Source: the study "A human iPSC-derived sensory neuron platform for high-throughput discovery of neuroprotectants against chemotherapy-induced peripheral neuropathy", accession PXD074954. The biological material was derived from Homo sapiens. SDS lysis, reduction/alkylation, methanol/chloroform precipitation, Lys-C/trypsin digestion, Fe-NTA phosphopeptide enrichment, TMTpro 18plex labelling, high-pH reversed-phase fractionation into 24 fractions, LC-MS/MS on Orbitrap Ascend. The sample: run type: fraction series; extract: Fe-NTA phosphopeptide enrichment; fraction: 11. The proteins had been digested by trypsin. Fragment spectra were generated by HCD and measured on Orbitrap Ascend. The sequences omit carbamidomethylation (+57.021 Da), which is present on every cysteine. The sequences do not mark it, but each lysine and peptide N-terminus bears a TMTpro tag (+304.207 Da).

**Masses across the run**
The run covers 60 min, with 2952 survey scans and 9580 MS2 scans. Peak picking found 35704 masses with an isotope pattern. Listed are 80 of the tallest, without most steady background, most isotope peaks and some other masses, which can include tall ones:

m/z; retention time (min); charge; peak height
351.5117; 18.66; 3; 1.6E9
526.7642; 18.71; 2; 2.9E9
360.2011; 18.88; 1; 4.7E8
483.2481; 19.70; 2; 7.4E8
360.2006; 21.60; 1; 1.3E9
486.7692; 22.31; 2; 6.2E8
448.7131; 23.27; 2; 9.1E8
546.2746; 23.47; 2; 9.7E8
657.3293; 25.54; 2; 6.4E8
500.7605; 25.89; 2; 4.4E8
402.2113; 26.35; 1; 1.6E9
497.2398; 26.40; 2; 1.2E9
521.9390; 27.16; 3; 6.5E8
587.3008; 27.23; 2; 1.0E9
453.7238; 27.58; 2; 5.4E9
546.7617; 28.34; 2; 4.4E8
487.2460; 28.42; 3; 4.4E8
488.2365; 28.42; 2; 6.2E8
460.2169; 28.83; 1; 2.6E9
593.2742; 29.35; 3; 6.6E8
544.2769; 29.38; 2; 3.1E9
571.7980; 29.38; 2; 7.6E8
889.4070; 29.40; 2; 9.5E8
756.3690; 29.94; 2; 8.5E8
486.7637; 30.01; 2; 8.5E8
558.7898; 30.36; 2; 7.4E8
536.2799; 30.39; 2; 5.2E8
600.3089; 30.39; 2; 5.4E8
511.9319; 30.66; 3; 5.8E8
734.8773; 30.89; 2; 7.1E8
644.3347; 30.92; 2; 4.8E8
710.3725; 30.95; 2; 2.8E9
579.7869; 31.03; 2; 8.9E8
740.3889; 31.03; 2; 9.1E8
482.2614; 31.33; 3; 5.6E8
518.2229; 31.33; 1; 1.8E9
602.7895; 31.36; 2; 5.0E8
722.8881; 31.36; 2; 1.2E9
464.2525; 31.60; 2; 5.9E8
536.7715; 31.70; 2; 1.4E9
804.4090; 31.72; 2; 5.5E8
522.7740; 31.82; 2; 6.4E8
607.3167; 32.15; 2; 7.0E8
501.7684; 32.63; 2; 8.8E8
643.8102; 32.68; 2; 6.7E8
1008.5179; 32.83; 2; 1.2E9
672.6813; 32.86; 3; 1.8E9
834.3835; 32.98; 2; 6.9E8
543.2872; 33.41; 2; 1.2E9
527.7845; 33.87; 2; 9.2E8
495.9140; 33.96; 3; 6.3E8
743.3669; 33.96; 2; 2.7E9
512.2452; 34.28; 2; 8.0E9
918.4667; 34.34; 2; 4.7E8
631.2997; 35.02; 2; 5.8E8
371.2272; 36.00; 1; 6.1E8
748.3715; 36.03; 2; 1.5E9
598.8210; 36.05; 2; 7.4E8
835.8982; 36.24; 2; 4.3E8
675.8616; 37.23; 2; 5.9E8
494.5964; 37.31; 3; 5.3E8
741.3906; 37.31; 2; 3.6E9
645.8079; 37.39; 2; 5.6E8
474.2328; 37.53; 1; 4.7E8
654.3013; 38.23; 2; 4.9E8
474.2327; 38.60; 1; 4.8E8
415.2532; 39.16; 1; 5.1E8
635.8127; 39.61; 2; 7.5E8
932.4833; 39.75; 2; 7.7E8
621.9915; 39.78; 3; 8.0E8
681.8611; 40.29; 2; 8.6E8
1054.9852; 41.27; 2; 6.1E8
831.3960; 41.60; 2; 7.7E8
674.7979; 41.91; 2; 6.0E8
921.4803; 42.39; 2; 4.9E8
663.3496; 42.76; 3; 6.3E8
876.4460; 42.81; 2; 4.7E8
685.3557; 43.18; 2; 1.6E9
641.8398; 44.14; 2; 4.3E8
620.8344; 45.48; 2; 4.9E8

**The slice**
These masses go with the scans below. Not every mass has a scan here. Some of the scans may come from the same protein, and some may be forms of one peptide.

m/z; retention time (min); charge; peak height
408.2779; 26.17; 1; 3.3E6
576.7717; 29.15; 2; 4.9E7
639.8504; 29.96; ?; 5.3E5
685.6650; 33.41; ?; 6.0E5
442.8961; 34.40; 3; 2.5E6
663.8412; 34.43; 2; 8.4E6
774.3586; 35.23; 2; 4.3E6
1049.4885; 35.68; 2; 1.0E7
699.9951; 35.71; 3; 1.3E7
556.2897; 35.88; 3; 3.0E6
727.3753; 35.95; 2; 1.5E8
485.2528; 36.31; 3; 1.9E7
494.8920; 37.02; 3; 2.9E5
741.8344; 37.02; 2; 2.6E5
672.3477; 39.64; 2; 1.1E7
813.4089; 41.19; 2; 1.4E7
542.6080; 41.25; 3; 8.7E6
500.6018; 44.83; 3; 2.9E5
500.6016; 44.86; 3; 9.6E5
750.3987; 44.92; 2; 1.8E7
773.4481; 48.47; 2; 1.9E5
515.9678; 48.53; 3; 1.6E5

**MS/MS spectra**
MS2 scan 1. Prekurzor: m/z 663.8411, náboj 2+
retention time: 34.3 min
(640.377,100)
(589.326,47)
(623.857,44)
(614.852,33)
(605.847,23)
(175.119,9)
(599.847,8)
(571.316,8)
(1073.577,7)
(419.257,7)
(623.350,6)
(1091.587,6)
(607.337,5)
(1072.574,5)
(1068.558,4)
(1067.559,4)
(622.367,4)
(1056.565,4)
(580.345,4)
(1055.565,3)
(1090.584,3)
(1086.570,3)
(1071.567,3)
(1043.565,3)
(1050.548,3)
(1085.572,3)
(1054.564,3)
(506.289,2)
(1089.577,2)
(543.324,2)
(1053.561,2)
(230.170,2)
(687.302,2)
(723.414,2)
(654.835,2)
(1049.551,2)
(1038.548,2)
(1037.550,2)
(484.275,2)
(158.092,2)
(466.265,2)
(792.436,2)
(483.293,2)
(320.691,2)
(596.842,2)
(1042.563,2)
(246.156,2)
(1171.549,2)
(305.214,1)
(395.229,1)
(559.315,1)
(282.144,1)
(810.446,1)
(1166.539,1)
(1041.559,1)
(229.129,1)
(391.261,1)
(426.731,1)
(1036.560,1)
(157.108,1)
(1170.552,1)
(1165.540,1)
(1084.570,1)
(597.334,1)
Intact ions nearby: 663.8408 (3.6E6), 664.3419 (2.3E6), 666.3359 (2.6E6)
Ranked matches:
1. NST(+79.97)PPSLAR, confident, 99%
Marked peaks: 157.11 -> y1-H2O, 158.09 -> y1-NH3, 175.12 -> y1, 229.13 -> y2-NH3, 246.16 -> y2, 282.14 -> internal PPS, 305.21 -> cleaved tag, 320.69 -> y6++, 391.26 -> a1, 395.23 -> internal PPSL, 419.26 -> b1, 466.27 -> internal PPSLA, 506.29 -> b2, 543.32 -> y5, 589.33 -> b3-H3PO4, 614.85 -> prec-H3PO4++, 622.37 -> y6-H2O, 623.35 -> y6-NH3, 640.38 -> y6, 654.84 -> prec-H2O++, 687.30 -> b3, 723.41 -> y7-H3PO4, 810.45 -> y8-H3PO4

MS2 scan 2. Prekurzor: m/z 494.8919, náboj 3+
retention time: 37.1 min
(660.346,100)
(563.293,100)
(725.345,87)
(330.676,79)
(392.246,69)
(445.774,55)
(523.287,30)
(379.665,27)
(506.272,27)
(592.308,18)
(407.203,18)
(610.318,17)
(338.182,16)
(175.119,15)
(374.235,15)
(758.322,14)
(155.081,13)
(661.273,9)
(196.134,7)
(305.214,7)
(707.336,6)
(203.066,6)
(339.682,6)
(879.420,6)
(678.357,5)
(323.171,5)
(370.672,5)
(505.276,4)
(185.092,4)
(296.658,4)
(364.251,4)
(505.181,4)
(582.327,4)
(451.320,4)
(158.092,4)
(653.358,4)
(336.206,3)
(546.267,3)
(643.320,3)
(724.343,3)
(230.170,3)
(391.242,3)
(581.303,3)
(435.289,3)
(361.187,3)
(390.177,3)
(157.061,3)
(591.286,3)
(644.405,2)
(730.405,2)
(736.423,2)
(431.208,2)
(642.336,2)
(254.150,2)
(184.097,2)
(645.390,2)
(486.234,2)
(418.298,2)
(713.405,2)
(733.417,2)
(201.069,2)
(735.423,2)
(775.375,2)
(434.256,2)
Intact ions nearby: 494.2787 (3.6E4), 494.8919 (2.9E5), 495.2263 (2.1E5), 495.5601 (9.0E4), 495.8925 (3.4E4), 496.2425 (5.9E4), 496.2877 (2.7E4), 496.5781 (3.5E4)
Ranked matches:
1. SMSDPGVS(+79.97)YR, confident, 99%
Marked peaks: 155.08 -> internal PG, 158.09 -> y1-NH3, 175.12 -> y1, 203.07 -> internal SD, 254.15 -> internal PGV, 305.21 -> cleaved tag, 330.68 -> y6-H3PO4++, 338.18 -> y2, 364.25 -> a1, 379.67 -> y6++, 392.25 -> b1, 407.20 -> y3-H3PO4, 505.18 -> y3, 505.28 -> b2-H2O, 506.27 -> y4-H3PO4, 523.29 -> b2, 563.29 -> y5-H3PO4, 582.33 -> a3, 592.31 -> b3-H2O, 610.32 -> b3, 660.35 -> y6-H3PO4, 661.27 -> y5, 707.34 -> b4-H2O, 725.35 -> b4, 758.32 -> y6, 775.38 -> y7-H3PO4, 879.42 -> b6

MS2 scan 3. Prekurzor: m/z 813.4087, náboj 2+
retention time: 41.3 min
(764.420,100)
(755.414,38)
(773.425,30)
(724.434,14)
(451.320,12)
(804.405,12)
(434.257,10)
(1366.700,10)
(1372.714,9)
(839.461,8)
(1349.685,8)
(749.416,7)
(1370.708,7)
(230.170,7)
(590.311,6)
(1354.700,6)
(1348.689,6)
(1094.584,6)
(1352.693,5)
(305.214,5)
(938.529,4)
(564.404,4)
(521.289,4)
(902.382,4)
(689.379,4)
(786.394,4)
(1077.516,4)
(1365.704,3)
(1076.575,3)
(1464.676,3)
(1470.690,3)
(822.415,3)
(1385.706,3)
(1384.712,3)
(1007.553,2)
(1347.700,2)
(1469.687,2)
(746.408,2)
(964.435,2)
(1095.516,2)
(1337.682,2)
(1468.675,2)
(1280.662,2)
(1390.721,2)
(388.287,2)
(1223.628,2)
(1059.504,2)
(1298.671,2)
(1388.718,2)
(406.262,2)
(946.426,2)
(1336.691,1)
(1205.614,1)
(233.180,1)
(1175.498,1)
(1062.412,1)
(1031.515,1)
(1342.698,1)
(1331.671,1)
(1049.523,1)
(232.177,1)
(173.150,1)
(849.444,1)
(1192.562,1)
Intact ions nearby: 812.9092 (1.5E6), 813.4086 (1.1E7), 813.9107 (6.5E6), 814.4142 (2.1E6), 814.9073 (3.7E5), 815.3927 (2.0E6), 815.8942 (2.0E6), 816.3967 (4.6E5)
Ranked matches:
1. ESS(+79.97)VDCLK, confident, 98%
Marked peaks: 305.21 -> cleaved tag, 406.26 -> a1, 434.26 -> b1, 451.32 -> y1, 521.29 -> b2, 564.40 -> y2, 590.31 -> b3-H3PO4, 689.38 -> b4-H3PO4, 724.43 -> y3, 764.42 -> prec-H3PO4++, 804.41 -> prec-H2O++, 839.46 -> y4, 902.38 -> b5, 938.53 -> y5, 964.44 -> b6-H3PO4, 1007.55 -> y6-H3PO4, 1062.41 -> b6, 1077.52 -> b7-H3PO4, 1094.58 -> y7-H3PO4, 1175.50 -> b7, 1192.56 -> y7

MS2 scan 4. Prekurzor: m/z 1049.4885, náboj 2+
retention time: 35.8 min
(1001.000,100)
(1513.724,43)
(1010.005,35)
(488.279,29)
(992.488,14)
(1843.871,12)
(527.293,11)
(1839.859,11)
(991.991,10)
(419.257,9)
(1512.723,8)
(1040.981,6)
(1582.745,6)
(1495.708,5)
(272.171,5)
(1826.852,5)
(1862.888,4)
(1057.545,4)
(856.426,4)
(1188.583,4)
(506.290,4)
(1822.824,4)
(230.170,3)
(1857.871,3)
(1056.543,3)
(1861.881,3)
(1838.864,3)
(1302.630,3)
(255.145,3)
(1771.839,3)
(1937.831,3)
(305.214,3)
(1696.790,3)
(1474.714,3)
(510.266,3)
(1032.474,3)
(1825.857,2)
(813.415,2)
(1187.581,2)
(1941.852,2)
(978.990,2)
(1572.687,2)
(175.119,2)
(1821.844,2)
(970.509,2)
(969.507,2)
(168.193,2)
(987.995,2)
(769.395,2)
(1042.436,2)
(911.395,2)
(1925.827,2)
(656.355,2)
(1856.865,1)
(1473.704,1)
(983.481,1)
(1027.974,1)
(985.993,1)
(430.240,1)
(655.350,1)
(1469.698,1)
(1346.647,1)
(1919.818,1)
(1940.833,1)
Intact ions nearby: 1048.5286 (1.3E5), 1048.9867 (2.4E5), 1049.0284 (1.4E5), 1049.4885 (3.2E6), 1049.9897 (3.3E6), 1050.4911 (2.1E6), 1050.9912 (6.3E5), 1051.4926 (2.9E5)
Ranked matches:
1. NS(+79.97)PNNMSLSNQPGTPR, confident, 99%
Marked peaks: 175.12 -> y1, 255.15 -> y2-NH3, 272.17 -> y2, 305.21 -> cleaved tag, 419.26 -> b1, 430.24 -> y4, 488.28 -> b2-H3PO4, 510.27 -> y5-NH3, 527.29 -> y5, 655.35 -> y6, 769.40 -> y7, 813.42 -> b5-H3PO4, 856.43 -> y8, 911.40 -> b5, 969.51 -> y9, 970.51 -> y9 isotope, 1040.98 -> prec-NH3++, 1042.44 -> b6, 1056.54 -> y10, 1057.55 -> y10 isotope, 1187.58 -> y11, 1473.70 -> b11-H3PO4, 1474.71 -> b11-H3PO4 isotope, 1512.72 -> y14

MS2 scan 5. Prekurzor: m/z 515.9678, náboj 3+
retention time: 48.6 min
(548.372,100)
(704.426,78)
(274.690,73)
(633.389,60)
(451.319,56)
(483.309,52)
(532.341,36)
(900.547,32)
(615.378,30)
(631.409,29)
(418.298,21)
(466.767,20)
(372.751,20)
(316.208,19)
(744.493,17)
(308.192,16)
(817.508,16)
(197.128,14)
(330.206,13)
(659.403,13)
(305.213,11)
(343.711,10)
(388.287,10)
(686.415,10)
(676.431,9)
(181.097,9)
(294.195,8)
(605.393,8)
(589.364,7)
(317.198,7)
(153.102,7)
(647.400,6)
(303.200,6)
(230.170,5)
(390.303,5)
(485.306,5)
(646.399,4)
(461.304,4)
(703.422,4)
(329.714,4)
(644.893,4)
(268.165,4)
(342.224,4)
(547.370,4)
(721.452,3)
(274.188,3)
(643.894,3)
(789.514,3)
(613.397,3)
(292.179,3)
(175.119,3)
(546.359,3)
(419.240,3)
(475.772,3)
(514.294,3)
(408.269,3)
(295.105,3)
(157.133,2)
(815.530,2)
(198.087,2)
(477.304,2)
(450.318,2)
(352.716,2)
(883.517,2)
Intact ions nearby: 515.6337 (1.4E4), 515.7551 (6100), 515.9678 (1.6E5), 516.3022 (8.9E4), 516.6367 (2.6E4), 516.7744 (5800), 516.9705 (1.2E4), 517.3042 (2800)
Ranked matches:
1. LNTALT(+79.97)PK, confident, 99%
Marked peaks: 274.69 -> y2++, 295.11 -> internal LT(+79.97), 305.21 -> cleaved tag, 316.21 -> y3-H3PO4++, 372.75 -> y4-H3PO4++, 390.30 -> a1, 408.27 -> y5-H3PO4++, 418.30 -> b1, 451.32 -> y1, 483.31 -> prec-H3PO4+++, 532.34 -> b2, 548.37 -> y2, 605.39 -> a3, 615.38 -> b3-H2O, 631.41 -> y3-H3PO4, 633.39 -> b3, 676.43 -> a4, 686.42 -> b4-H2O, 704.43 -> b4, 744.49 -> y4-H3PO4, 789.51 -> a5, 815.53 -> y5-H3PO4, 817.51 -> b5, 900.55 -> b6-H3PO4

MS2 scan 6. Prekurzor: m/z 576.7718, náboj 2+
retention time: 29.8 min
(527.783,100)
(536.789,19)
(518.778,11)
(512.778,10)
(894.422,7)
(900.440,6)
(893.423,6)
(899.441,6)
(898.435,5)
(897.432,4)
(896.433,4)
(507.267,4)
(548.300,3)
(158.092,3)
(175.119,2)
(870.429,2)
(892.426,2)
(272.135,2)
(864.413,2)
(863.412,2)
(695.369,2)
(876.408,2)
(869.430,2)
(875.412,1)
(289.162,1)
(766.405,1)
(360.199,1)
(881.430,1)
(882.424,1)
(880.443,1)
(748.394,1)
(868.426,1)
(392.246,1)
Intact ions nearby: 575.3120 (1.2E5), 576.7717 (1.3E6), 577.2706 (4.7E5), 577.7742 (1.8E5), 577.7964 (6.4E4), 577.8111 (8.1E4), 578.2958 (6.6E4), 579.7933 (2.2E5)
Ranked matches:
1. SSS(+79.97)FAGGR, possible, 50%
2. SS(+79.97)SFAGGR, possible, 45%
The peaks do not settle the modification site.
Marked peaks (best match): 158.09 -> y1-NH3, 175.12 -> y1, 272.14 -> y3-NH3, 289.16 -> y3, 360.20 -> y4, 392.25 -> b1, 507.27 -> y5, 527.78 -> prec-H3PO4++, 548.30 -> b3-H3PO4, 695.37 -> b4-H3PO4, 766.41 -> b5-H3PO4, 880.44 -> b7-H3PO4

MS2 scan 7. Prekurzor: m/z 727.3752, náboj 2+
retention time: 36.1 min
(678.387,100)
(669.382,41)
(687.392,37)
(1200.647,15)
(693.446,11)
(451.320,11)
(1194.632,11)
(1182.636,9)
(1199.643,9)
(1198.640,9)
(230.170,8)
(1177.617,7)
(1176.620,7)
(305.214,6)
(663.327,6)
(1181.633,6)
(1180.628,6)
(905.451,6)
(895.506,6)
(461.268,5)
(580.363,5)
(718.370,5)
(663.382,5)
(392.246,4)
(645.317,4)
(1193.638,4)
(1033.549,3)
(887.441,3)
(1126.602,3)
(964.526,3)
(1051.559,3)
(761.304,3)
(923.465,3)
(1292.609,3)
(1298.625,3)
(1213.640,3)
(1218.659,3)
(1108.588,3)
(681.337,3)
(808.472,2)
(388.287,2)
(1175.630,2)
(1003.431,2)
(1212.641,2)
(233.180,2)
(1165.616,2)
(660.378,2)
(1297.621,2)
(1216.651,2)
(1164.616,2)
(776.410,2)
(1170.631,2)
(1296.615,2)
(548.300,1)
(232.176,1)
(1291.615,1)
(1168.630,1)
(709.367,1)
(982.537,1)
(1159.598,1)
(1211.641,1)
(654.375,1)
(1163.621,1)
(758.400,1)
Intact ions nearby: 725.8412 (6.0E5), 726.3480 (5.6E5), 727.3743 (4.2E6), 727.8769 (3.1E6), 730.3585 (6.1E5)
Ranked matches:
1. SS(+79.97)SDLEK, likely, 70%
2. S(+79.97)SSDLEK, unlikely, 25%
The peaks do not settle the modification site.
Marked peaks (best match): 305.21 -> cleaved tag, 392.25 -> b1, 451.32 -> y1, 461.27 -> b2-H3PO4, 548.30 -> b3-H3PO4, 580.36 -> y2, 663.33 -> b4-H3PO4, 678.39 -> prec-H3PO4++, 693.45 -> y3, 718.37 -> prec-H2O++, 761.30 -> b4, 776.41 -> b5-H3PO4, 808.47 -> y4, 895.51 -> y5, 905.45 -> b6-H3PO4, 964.53 -> y6-H3PO4, 1003.43 -> b6

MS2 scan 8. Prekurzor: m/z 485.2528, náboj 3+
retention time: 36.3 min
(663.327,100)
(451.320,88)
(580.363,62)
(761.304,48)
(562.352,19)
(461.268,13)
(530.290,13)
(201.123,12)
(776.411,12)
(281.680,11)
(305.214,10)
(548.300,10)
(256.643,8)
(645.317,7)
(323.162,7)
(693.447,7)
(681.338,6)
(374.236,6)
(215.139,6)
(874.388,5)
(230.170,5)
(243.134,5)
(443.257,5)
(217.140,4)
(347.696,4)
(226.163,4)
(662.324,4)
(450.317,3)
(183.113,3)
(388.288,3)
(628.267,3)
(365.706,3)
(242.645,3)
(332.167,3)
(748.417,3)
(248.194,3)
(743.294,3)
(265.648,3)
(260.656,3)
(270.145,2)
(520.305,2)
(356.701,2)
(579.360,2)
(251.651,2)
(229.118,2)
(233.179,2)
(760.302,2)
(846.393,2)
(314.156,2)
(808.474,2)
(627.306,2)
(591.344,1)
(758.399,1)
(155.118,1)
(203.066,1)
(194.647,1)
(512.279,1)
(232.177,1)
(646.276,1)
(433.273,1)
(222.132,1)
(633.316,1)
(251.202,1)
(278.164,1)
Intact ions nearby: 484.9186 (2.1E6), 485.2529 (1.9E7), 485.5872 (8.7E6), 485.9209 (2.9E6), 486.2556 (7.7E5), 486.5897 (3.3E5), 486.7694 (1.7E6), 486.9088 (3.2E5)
Ranked matches:
1. S(+79.97)SSDLEK, likely, 75%
2. SS(+79.97)SDLEK, unlikely, 25%
The peaks do not settle the modification site.
Marked peaks (best match): 201.12 -> internal DL-CO, 203.07 -> internal SD, 215.14 -> internal LE-CO, 226.16 -> y1++, 229.12 -> internal DL, 243.13 -> internal LE, 281.68 -> y2-H2O++, 305.21 -> cleaved tag, 451.32 -> y1, 461.27 -> b2-H3PO4, 548.30 -> b3-H3PO4, 562.35 -> y2-H2O, 580.36 -> y2, 628.27 -> b3-H2O, 646.28 -> b3, 663.33 -> b4-H3PO4, 693.45 -> y3, 743.29 -> b4-H2O, 761.30 -> b4, 776.41 -> b5-H3PO4, 808.47 -> y4, 846.39 -> a5, 874.39 -> b5

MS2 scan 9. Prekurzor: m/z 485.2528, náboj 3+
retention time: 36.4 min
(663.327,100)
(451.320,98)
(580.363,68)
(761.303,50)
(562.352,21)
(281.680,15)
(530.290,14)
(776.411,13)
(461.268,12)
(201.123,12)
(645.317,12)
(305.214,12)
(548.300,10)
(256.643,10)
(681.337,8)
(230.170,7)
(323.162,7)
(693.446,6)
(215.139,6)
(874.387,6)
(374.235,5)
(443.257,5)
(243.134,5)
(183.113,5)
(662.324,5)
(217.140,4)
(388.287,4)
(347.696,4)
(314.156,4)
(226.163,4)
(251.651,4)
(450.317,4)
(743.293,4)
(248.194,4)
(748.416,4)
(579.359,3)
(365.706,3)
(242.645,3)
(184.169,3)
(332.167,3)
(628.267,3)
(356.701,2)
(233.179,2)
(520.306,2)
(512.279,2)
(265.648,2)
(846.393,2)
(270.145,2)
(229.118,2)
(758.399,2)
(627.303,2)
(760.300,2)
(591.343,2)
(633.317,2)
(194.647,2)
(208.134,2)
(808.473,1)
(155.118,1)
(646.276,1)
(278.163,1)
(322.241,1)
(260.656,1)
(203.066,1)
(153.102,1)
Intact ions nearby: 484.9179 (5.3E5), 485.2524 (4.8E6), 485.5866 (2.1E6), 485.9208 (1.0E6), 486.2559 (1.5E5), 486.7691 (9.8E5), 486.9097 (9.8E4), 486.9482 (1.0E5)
Ranked matches:
1. S(+79.97)SSDLEK, likely, 70%
2. SS(+79.97)SDLEK, unlikely, 25%
The peaks do not settle the modification site.
Marked peaks (best match): 201.12 -> internal DL-CO, 203.07 -> internal SD, 215.14 -> internal LE-CO, 226.16 -> y1++, 229.12 -> internal DL, 243.13 -> internal LE, 281.68 -> y2-H2O++, 305.21 -> cleaved tag, 451.32 -> y1, 461.27 -> b2-H3PO4, 548.30 -> b3-H3PO4, 562.35 -> y2-H2O, 580.36 -> y2, 628.27 -> b3-H2O, 646.28 -> b3, 663.33 -> b4-H3PO4, 693.45 -> y3, 743.29 -> b4-H2O, 761.30 -> b4, 776.41 -> b5-H3PO4, 808.47 -> y4, 846.39 -> a5, 874.39 -> b5

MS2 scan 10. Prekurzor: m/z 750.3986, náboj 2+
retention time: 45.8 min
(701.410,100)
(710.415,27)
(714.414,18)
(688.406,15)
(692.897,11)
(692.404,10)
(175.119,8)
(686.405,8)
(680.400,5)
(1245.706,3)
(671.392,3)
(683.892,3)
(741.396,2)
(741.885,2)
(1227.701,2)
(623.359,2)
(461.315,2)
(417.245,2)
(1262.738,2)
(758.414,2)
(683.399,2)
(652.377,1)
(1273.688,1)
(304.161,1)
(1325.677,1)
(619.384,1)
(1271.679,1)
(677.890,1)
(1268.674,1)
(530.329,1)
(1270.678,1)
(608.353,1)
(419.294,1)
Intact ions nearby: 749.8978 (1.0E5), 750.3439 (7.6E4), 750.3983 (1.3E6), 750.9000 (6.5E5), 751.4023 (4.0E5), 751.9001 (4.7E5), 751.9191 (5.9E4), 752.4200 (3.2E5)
Ranked matches:
1. RASS(+79.97)PSLIER, confident, 98%
Marked peaks: 175.12 -> y1, 304.16 -> y2, 417.25 -> y3, 461.32 -> b1, 530.33 -> y4, 619.38 -> b3, 688.41 -> b4-H3PO4, 701.41 -> prec-H3PO4++, 714.41 -> y6, 741.40 -> prec-H2O++, 741.89 -> prec-NH3++, 1227.70 -> b9-H3PO4, 1325.68 -> b9

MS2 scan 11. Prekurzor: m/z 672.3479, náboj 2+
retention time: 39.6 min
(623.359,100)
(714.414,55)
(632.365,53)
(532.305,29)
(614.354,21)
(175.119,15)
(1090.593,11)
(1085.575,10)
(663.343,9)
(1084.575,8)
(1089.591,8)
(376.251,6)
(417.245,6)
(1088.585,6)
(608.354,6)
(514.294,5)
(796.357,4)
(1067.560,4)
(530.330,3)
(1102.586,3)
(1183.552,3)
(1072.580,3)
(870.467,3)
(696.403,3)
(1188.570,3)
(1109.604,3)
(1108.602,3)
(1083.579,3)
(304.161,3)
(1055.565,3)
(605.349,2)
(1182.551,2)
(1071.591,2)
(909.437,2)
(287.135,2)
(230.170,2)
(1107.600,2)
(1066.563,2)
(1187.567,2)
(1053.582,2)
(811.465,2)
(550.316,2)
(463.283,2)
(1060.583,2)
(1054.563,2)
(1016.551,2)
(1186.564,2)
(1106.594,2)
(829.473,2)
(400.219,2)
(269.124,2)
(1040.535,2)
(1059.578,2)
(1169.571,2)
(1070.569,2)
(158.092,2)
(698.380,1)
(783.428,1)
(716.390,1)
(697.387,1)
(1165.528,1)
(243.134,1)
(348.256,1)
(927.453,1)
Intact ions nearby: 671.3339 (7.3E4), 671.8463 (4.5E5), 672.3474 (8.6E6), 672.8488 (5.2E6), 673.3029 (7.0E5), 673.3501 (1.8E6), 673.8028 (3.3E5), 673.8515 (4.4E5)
Against scan 10, the neutral mass is about 156.10 Da lighter. Recurring here: scan 10's y1, y2, y3, y4 and y6. Moved by the same mass: scan 10's b3 to 463.28 (b2 here), b9 to 1169.57 (b8 here).
Ranked matches:
1. ASS(+79.97)PSLIER, confident, 99%
Marked peaks: 158.09 -> y1-NH3, 175.12 -> y1, 243.13 -> internal IE, 287.14 -> y2-NH3, 304.16 -> y2, 348.26 -> a1, 376.25 -> b1, 400.22 -> y3-NH3, 417.25 -> y3, 463.28 -> b2, 530.33 -> y4, 532.31 -> b3-H3PO4, 623.36 -> prec-H3PO4++, 663.34 -> prec-H2O++, 696.40 -> y6-H2O, 697.39 -> y6-NH3, 714.41 -> y6, 716.39 -> b5-H3PO4, 783.43 -> y7-H3PO4, 796.36 -> b5-H2O, 829.47 -> b6-H3PO4, 870.47 -> y8-H3PO4, 909.44 -> b6-H2O, 927.45 -> b6, 1040.54 -> b7, 1071.59 -> b8-H3PO4, 1169.57 -> b8

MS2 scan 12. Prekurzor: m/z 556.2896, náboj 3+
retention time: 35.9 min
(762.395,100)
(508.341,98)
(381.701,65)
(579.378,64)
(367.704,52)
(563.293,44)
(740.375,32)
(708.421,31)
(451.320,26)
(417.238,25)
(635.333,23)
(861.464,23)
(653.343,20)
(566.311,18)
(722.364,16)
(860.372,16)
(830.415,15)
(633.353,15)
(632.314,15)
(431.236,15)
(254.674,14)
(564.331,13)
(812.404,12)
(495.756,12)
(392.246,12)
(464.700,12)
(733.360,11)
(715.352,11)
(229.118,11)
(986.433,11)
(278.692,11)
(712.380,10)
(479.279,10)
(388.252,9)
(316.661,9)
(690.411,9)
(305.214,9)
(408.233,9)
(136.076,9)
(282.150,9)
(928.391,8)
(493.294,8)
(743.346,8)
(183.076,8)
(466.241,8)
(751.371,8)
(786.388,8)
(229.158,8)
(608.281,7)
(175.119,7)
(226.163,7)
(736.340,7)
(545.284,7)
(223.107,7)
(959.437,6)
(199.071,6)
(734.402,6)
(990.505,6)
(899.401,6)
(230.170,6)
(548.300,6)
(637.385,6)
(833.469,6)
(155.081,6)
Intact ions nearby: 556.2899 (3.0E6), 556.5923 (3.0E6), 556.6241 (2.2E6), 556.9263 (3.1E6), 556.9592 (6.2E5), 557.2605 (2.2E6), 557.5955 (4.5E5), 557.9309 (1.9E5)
Ranked matches:
1. STAS(+79.97)EVEAGK, confident, 99%
Marked peaks: 226.16 -> y1++, 229.12 -> internal EV, 254.67 -> y2++, 305.21 -> cleaved tag, 392.25 -> b1, 451.32 -> y1, 493.29 -> b2, 508.34 -> y2, 564.33 -> b3, 579.38 -> y3, 633.35 -> b4-H3PO4, 690.41 -> y4-H2O, 708.42 -> y4, 762.40 -> b5-H3PO4, 860.37 -> b5, 861.46 -> b6-H3PO4, 959.44 -> b6, 990.51 -> b7-H3PO4

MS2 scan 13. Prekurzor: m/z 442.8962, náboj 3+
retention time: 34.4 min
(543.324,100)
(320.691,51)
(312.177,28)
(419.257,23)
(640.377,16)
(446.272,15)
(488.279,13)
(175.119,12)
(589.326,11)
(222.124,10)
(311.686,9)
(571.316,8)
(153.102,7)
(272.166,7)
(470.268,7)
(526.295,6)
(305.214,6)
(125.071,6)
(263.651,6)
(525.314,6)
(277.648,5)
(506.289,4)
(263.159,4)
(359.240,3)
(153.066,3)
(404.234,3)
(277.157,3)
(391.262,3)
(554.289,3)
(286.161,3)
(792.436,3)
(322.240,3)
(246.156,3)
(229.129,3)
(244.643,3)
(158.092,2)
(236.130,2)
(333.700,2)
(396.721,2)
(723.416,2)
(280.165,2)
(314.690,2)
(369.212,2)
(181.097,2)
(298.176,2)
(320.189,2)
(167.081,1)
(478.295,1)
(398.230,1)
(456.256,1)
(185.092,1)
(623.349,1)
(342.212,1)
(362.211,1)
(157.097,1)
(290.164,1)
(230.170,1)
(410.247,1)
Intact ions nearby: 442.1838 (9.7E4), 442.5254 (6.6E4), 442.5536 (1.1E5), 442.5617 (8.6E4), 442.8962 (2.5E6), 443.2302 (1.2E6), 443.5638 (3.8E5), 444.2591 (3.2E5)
The same neutral mass as scan 1, in a different charge state and at about the same time. The peaks in common include scan 1's b1, b2, y1, y2, y5, y6 and y6++.
Ranked matches:
1. NST(+79.97)PPSLAR, probable, 95%
Marked peaks: 157.10 -> internal PS-CO, 158.09 -> y1-NH3, 167.08 -> internal PS-H2O, 175.12 -> y1, 185.09 -> internal PS, 229.13 -> y2-NH3, 246.16 -> y2, 263.16 -> y5-H2O++, 263.65 -> y5-NH3++, 272.17 -> y5++, 280.17 -> internal PSL-H2O, 298.18 -> internal PSL, 305.21 -> cleaved tag, 311.69 -> y6-H2O++, 312.18 -> y6-NH3++, 320.69 -> y6++, 342.21 -> y3-NH3, 359.24 -> y3, 362.21 -> y7-H3PO4++, 369.21 -> internal PSLA, 391.26 -> a1, 419.26 -> b1, 446.27 -> y4, 478.30 -> a2, 488.28 -> b2-H2O, 506.29 -> b2, 525.31 -> y5-H2O, 526.30 -> y5-NH3, 543.32 -> y5, 589.33 -> b3-H3PO4, 623.35 -> y6-NH3, 640.38 -> y6, 723.42 -> y7-H3PO4

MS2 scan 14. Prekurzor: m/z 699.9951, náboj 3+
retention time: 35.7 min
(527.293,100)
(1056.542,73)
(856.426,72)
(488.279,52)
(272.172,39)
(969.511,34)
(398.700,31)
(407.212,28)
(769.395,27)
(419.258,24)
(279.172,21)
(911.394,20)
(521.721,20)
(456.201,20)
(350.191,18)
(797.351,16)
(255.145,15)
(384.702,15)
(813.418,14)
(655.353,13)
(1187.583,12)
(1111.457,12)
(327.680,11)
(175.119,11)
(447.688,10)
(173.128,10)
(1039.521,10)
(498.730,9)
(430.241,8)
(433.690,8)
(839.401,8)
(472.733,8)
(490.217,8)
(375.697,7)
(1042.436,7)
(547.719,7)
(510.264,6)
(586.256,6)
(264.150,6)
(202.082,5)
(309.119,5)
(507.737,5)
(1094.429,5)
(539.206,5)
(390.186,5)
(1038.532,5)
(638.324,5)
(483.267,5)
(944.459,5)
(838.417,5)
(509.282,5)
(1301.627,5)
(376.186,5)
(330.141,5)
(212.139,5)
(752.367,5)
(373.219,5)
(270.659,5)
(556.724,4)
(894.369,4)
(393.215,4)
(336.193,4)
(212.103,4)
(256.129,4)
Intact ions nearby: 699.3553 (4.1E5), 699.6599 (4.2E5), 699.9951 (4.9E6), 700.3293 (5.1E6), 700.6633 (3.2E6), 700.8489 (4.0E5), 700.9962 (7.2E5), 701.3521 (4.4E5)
Same neutral mass as scan 4, in a different charge state and at about the same time. The peaks in common include that scan's y4, y5, y6, y7, y8, y9, y10 and y11.
Ranked matches:
1. NS(+79.97)PNNMSLSNQPGTPR, confident, 99%
Marked peaks: 175.12 -> y1, 202.08 -> internal SN, 212.10 -> internal PN, 255.15 -> y2-NH3, 256.13 -> internal PGT, 264.15 -> y5++, 272.17 -> y2, 330.14 -> internal SNQ, 373.22 -> y3, 419.26 -> b1, 430.24 -> y4, 488.28 -> b2-H3PO4, 509.28 -> y5-H2O, 510.26 -> y5-NH3, 527.29 -> y5, 586.26 -> b2, 638.32 -> y6-NH3, 655.35 -> y6, 752.37 -> y7-NH3, 769.40 -> y7, 797.35 -> b4, 813.42 -> b5-H3PO4, 838.42 -> y8-H2O, 839.40 -> y8-NH3, 856.43 -> y8, 894.37 -> b5-NH3, 911.39 -> b5, 944.46 -> b6-H3PO4, 969.51 -> y9, 1038.53 -> y10-H2O, 1039.52 -> y10-NH3, 1042.44 -> b6, 1056.54 -> y10, 1111.46 -> b7-H2O, 1187.58 -> y11, 1301.63 -> y12

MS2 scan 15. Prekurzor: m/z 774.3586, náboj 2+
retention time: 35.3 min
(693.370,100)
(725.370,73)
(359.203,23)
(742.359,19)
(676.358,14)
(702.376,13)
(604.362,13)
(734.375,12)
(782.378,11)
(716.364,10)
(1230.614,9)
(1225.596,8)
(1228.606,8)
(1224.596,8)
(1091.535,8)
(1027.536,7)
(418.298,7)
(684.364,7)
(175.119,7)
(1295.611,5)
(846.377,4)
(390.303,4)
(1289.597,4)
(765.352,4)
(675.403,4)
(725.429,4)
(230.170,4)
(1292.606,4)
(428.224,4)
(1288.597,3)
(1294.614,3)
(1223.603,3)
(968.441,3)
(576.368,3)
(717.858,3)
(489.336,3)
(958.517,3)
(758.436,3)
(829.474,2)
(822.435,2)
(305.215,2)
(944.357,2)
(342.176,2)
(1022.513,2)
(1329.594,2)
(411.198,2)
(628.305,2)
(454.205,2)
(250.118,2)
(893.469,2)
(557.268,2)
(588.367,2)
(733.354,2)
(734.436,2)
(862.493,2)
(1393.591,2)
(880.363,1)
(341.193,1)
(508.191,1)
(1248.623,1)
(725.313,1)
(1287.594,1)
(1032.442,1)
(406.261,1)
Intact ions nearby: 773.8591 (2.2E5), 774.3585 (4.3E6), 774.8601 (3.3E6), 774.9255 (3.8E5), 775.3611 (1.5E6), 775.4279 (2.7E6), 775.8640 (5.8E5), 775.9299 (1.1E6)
Ranked matches:
1. LADAM(+15.99)AES(+79.97)PSR, confident, 99%
Marked peaks: 175.12 -> y1, 305.22 -> cleaved tag, 341.19 -> y3-H2O, 342.18 -> y3-NH3, 359.20 -> y3, 390.30 -> a1, 418.30 -> b1, 428.22 -> y4-H3PO4, 489.34 -> b2, 508.19 -> y4-H2O, 557.27 -> y5-H3PO4, 576.37 -> a3, 604.36 -> b3, 628.31 -> y6-H3PO4, 675.40 -> b4, 725.37 -> prec-H3PO4++, 742.36 -> prec-CH4SO++, 758.44 -> b5-CH4SO, 765.35 -> prec-H2O++, 822.44 -> b5, 829.47 -> b6-CH4SO, 846.38 -> y8-H3PO4, 893.47 -> b6, 944.36 -> y8, 958.52 -> b7-CH4SO, 1022.51 -> b7, 1032.44 -> y10-H3PO4, 1091.54 -> b8-H3PO4

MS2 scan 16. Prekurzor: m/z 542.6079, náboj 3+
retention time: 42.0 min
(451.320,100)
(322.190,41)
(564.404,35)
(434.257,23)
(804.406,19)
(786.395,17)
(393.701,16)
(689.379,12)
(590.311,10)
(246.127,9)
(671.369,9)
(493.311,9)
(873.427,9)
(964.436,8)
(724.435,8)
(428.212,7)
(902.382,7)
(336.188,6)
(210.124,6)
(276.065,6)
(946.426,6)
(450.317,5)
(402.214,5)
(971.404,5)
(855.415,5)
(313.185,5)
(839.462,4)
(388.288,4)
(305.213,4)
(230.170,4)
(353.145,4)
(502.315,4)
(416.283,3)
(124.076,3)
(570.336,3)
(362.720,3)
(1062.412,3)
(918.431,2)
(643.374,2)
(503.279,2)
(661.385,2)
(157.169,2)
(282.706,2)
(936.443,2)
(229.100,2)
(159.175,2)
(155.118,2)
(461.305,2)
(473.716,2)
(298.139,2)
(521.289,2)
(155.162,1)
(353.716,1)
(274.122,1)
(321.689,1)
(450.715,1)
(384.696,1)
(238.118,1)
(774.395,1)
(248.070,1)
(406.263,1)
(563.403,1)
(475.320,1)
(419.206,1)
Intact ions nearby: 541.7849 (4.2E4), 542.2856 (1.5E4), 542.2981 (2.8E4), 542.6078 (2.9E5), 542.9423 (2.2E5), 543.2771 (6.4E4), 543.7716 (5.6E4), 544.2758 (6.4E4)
The same neutral mass as scan 3, at another charge. The peaks in common include scan 3's b1, b2, b5, b6, y1, y2, y3 and y4.
Ranked matches:
1. ESS(+79.97)VDCLK, probable, 95%
Marked peaks: 246.13 -> internal CL-CO, 248.07 -> internal DC-CO, 274.12 -> internal CL, 276.07 -> internal DC, 282.71 -> y2++, 305.21 -> cleaved tag, 362.72 -> y3++, 406.26 -> a1, 434.26 -> b1, 451.32 -> y1, 503.28 -> b2-H2O, 521.29 -> b2, 564.40 -> y2, 590.31 -> b3-H3PO4, 689.38 -> b4-H3PO4, 724.44 -> y3, 804.41 -> b5-H3PO4, 839.46 -> y4, 902.38 -> b5, 964.44 -> b6-H3PO4, 1062.41 -> b6

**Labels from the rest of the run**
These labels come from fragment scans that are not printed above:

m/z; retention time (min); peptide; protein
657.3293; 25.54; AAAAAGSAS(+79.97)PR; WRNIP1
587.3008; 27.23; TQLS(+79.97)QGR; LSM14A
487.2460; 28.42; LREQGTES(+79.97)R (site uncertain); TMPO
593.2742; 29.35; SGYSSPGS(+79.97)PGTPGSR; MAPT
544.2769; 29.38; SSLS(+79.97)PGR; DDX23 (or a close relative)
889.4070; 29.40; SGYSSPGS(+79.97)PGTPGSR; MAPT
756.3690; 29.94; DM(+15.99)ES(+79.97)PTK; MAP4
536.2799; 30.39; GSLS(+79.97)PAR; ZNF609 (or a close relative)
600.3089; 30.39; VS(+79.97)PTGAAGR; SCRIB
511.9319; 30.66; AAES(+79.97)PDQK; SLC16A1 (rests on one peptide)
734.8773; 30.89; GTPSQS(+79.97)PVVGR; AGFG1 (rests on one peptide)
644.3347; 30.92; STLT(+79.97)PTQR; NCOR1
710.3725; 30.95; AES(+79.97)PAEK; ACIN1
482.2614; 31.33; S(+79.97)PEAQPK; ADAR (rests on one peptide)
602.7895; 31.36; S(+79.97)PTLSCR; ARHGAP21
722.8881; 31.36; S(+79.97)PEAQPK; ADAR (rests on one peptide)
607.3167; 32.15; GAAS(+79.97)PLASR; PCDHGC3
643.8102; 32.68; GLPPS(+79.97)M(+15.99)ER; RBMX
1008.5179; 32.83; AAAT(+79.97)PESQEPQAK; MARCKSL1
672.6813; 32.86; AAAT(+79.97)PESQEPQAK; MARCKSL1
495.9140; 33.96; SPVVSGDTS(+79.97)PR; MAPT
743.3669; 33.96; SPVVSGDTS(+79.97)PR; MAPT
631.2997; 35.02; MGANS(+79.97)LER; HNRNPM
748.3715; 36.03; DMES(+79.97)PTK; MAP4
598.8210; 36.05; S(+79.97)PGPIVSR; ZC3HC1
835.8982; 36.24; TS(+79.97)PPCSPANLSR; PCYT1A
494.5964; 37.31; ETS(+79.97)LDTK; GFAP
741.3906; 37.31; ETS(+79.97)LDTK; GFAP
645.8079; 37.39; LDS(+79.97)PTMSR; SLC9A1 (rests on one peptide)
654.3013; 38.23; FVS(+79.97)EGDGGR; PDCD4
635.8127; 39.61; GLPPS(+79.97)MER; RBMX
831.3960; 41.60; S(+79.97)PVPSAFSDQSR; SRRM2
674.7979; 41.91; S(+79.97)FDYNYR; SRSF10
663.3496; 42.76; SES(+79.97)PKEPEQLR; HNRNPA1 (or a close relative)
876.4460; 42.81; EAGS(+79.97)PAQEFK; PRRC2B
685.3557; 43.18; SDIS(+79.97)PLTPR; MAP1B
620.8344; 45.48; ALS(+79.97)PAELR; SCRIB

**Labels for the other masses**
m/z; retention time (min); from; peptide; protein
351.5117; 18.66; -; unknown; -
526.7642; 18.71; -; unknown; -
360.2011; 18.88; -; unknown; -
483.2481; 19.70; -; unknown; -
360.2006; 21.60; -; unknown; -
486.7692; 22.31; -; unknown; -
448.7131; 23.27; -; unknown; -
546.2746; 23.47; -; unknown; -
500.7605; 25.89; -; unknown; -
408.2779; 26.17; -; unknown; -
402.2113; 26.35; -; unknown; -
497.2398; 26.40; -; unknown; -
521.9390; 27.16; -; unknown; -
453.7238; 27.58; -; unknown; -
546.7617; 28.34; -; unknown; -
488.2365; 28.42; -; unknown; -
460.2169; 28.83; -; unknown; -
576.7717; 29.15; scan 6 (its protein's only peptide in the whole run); SSS(+79.97)FAGGR (site uncertain); SHROOM3 (rests on one peptide)
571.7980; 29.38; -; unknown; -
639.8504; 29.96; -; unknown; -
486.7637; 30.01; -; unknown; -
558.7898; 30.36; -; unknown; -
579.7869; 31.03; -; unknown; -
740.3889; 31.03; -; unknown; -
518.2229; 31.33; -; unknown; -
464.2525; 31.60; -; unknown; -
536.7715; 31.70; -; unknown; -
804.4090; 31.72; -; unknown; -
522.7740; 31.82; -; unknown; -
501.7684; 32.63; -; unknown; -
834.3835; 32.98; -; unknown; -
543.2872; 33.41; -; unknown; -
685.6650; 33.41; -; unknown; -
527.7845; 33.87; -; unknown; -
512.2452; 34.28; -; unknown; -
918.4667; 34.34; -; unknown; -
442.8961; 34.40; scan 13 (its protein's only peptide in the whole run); NST(+79.97)PPSLAR; ZC2HC1A (rests on one peptide)
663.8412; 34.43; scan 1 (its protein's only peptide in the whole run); NST(+79.97)PPSLAR; ZC2HC1A (rests on one peptide)
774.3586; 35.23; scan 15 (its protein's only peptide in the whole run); LADAM(+15.99)AES(+79.97)PSR; BCAS3 (rests on one peptide)
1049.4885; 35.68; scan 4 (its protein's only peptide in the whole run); NS(+79.97)PNNMSLSNQPGTPR; SSBP2 (rests on one peptide)
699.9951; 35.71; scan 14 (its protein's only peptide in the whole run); NS(+79.97)PNNMSLSNQPGTPR; SSBP2 (rests on one peptide)
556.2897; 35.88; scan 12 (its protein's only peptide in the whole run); STAS(+79.97)EVEAGK; MARCHF8 (rests on one peptide)
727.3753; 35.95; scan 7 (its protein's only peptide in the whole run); SS(+79.97)SDLEK (site uncertain); PRAG1 (rests on one peptide)
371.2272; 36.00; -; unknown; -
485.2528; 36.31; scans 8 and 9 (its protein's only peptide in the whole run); S(+79.97)SSDLEK (site uncertain); PRAG1 (rests on one peptide)
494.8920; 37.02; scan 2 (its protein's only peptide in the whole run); SMSDPGVS(+79.97)YR; PDHA1 (or a close relative) (rests on one peptide)
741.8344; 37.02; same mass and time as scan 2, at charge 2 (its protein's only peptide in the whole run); SMSDPGVS(+79.97)YR; PDHA1 (or a close relative) (rests on one peptide)
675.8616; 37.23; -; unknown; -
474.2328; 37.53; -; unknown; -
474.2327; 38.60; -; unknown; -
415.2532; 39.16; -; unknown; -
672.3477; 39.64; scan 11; ASS(+79.97)PSLIER; C1orf226
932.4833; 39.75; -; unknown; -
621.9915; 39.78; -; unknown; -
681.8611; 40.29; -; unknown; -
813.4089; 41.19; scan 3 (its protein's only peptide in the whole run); ESS(+79.97)VDCLK; MYO9A (rests on one peptide)
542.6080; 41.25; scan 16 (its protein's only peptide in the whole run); ESS(+79.97)VDCLK; MYO9A (rests on one peptide)
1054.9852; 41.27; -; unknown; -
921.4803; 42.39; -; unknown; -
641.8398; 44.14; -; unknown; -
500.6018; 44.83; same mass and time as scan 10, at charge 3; RASS(+79.97)PSLIER; C1orf226
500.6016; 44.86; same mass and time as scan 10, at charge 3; RASS(+79.97)PSLIER; C1orf226
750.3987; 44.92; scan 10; RASS(+79.97)PSLIER; C1orf226
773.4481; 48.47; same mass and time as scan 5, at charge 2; LNTALT(+79.97)PK; C1orf226
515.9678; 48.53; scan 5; LNTALT(+79.97)PK; C1orf226

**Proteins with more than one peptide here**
- Scans 5, 10 and 11: 3 peptides of Uncharacterized protein C1orf226 (C1orf226, A1L170). These scans cover residues 5-12 and 220-229 of its 272 residues.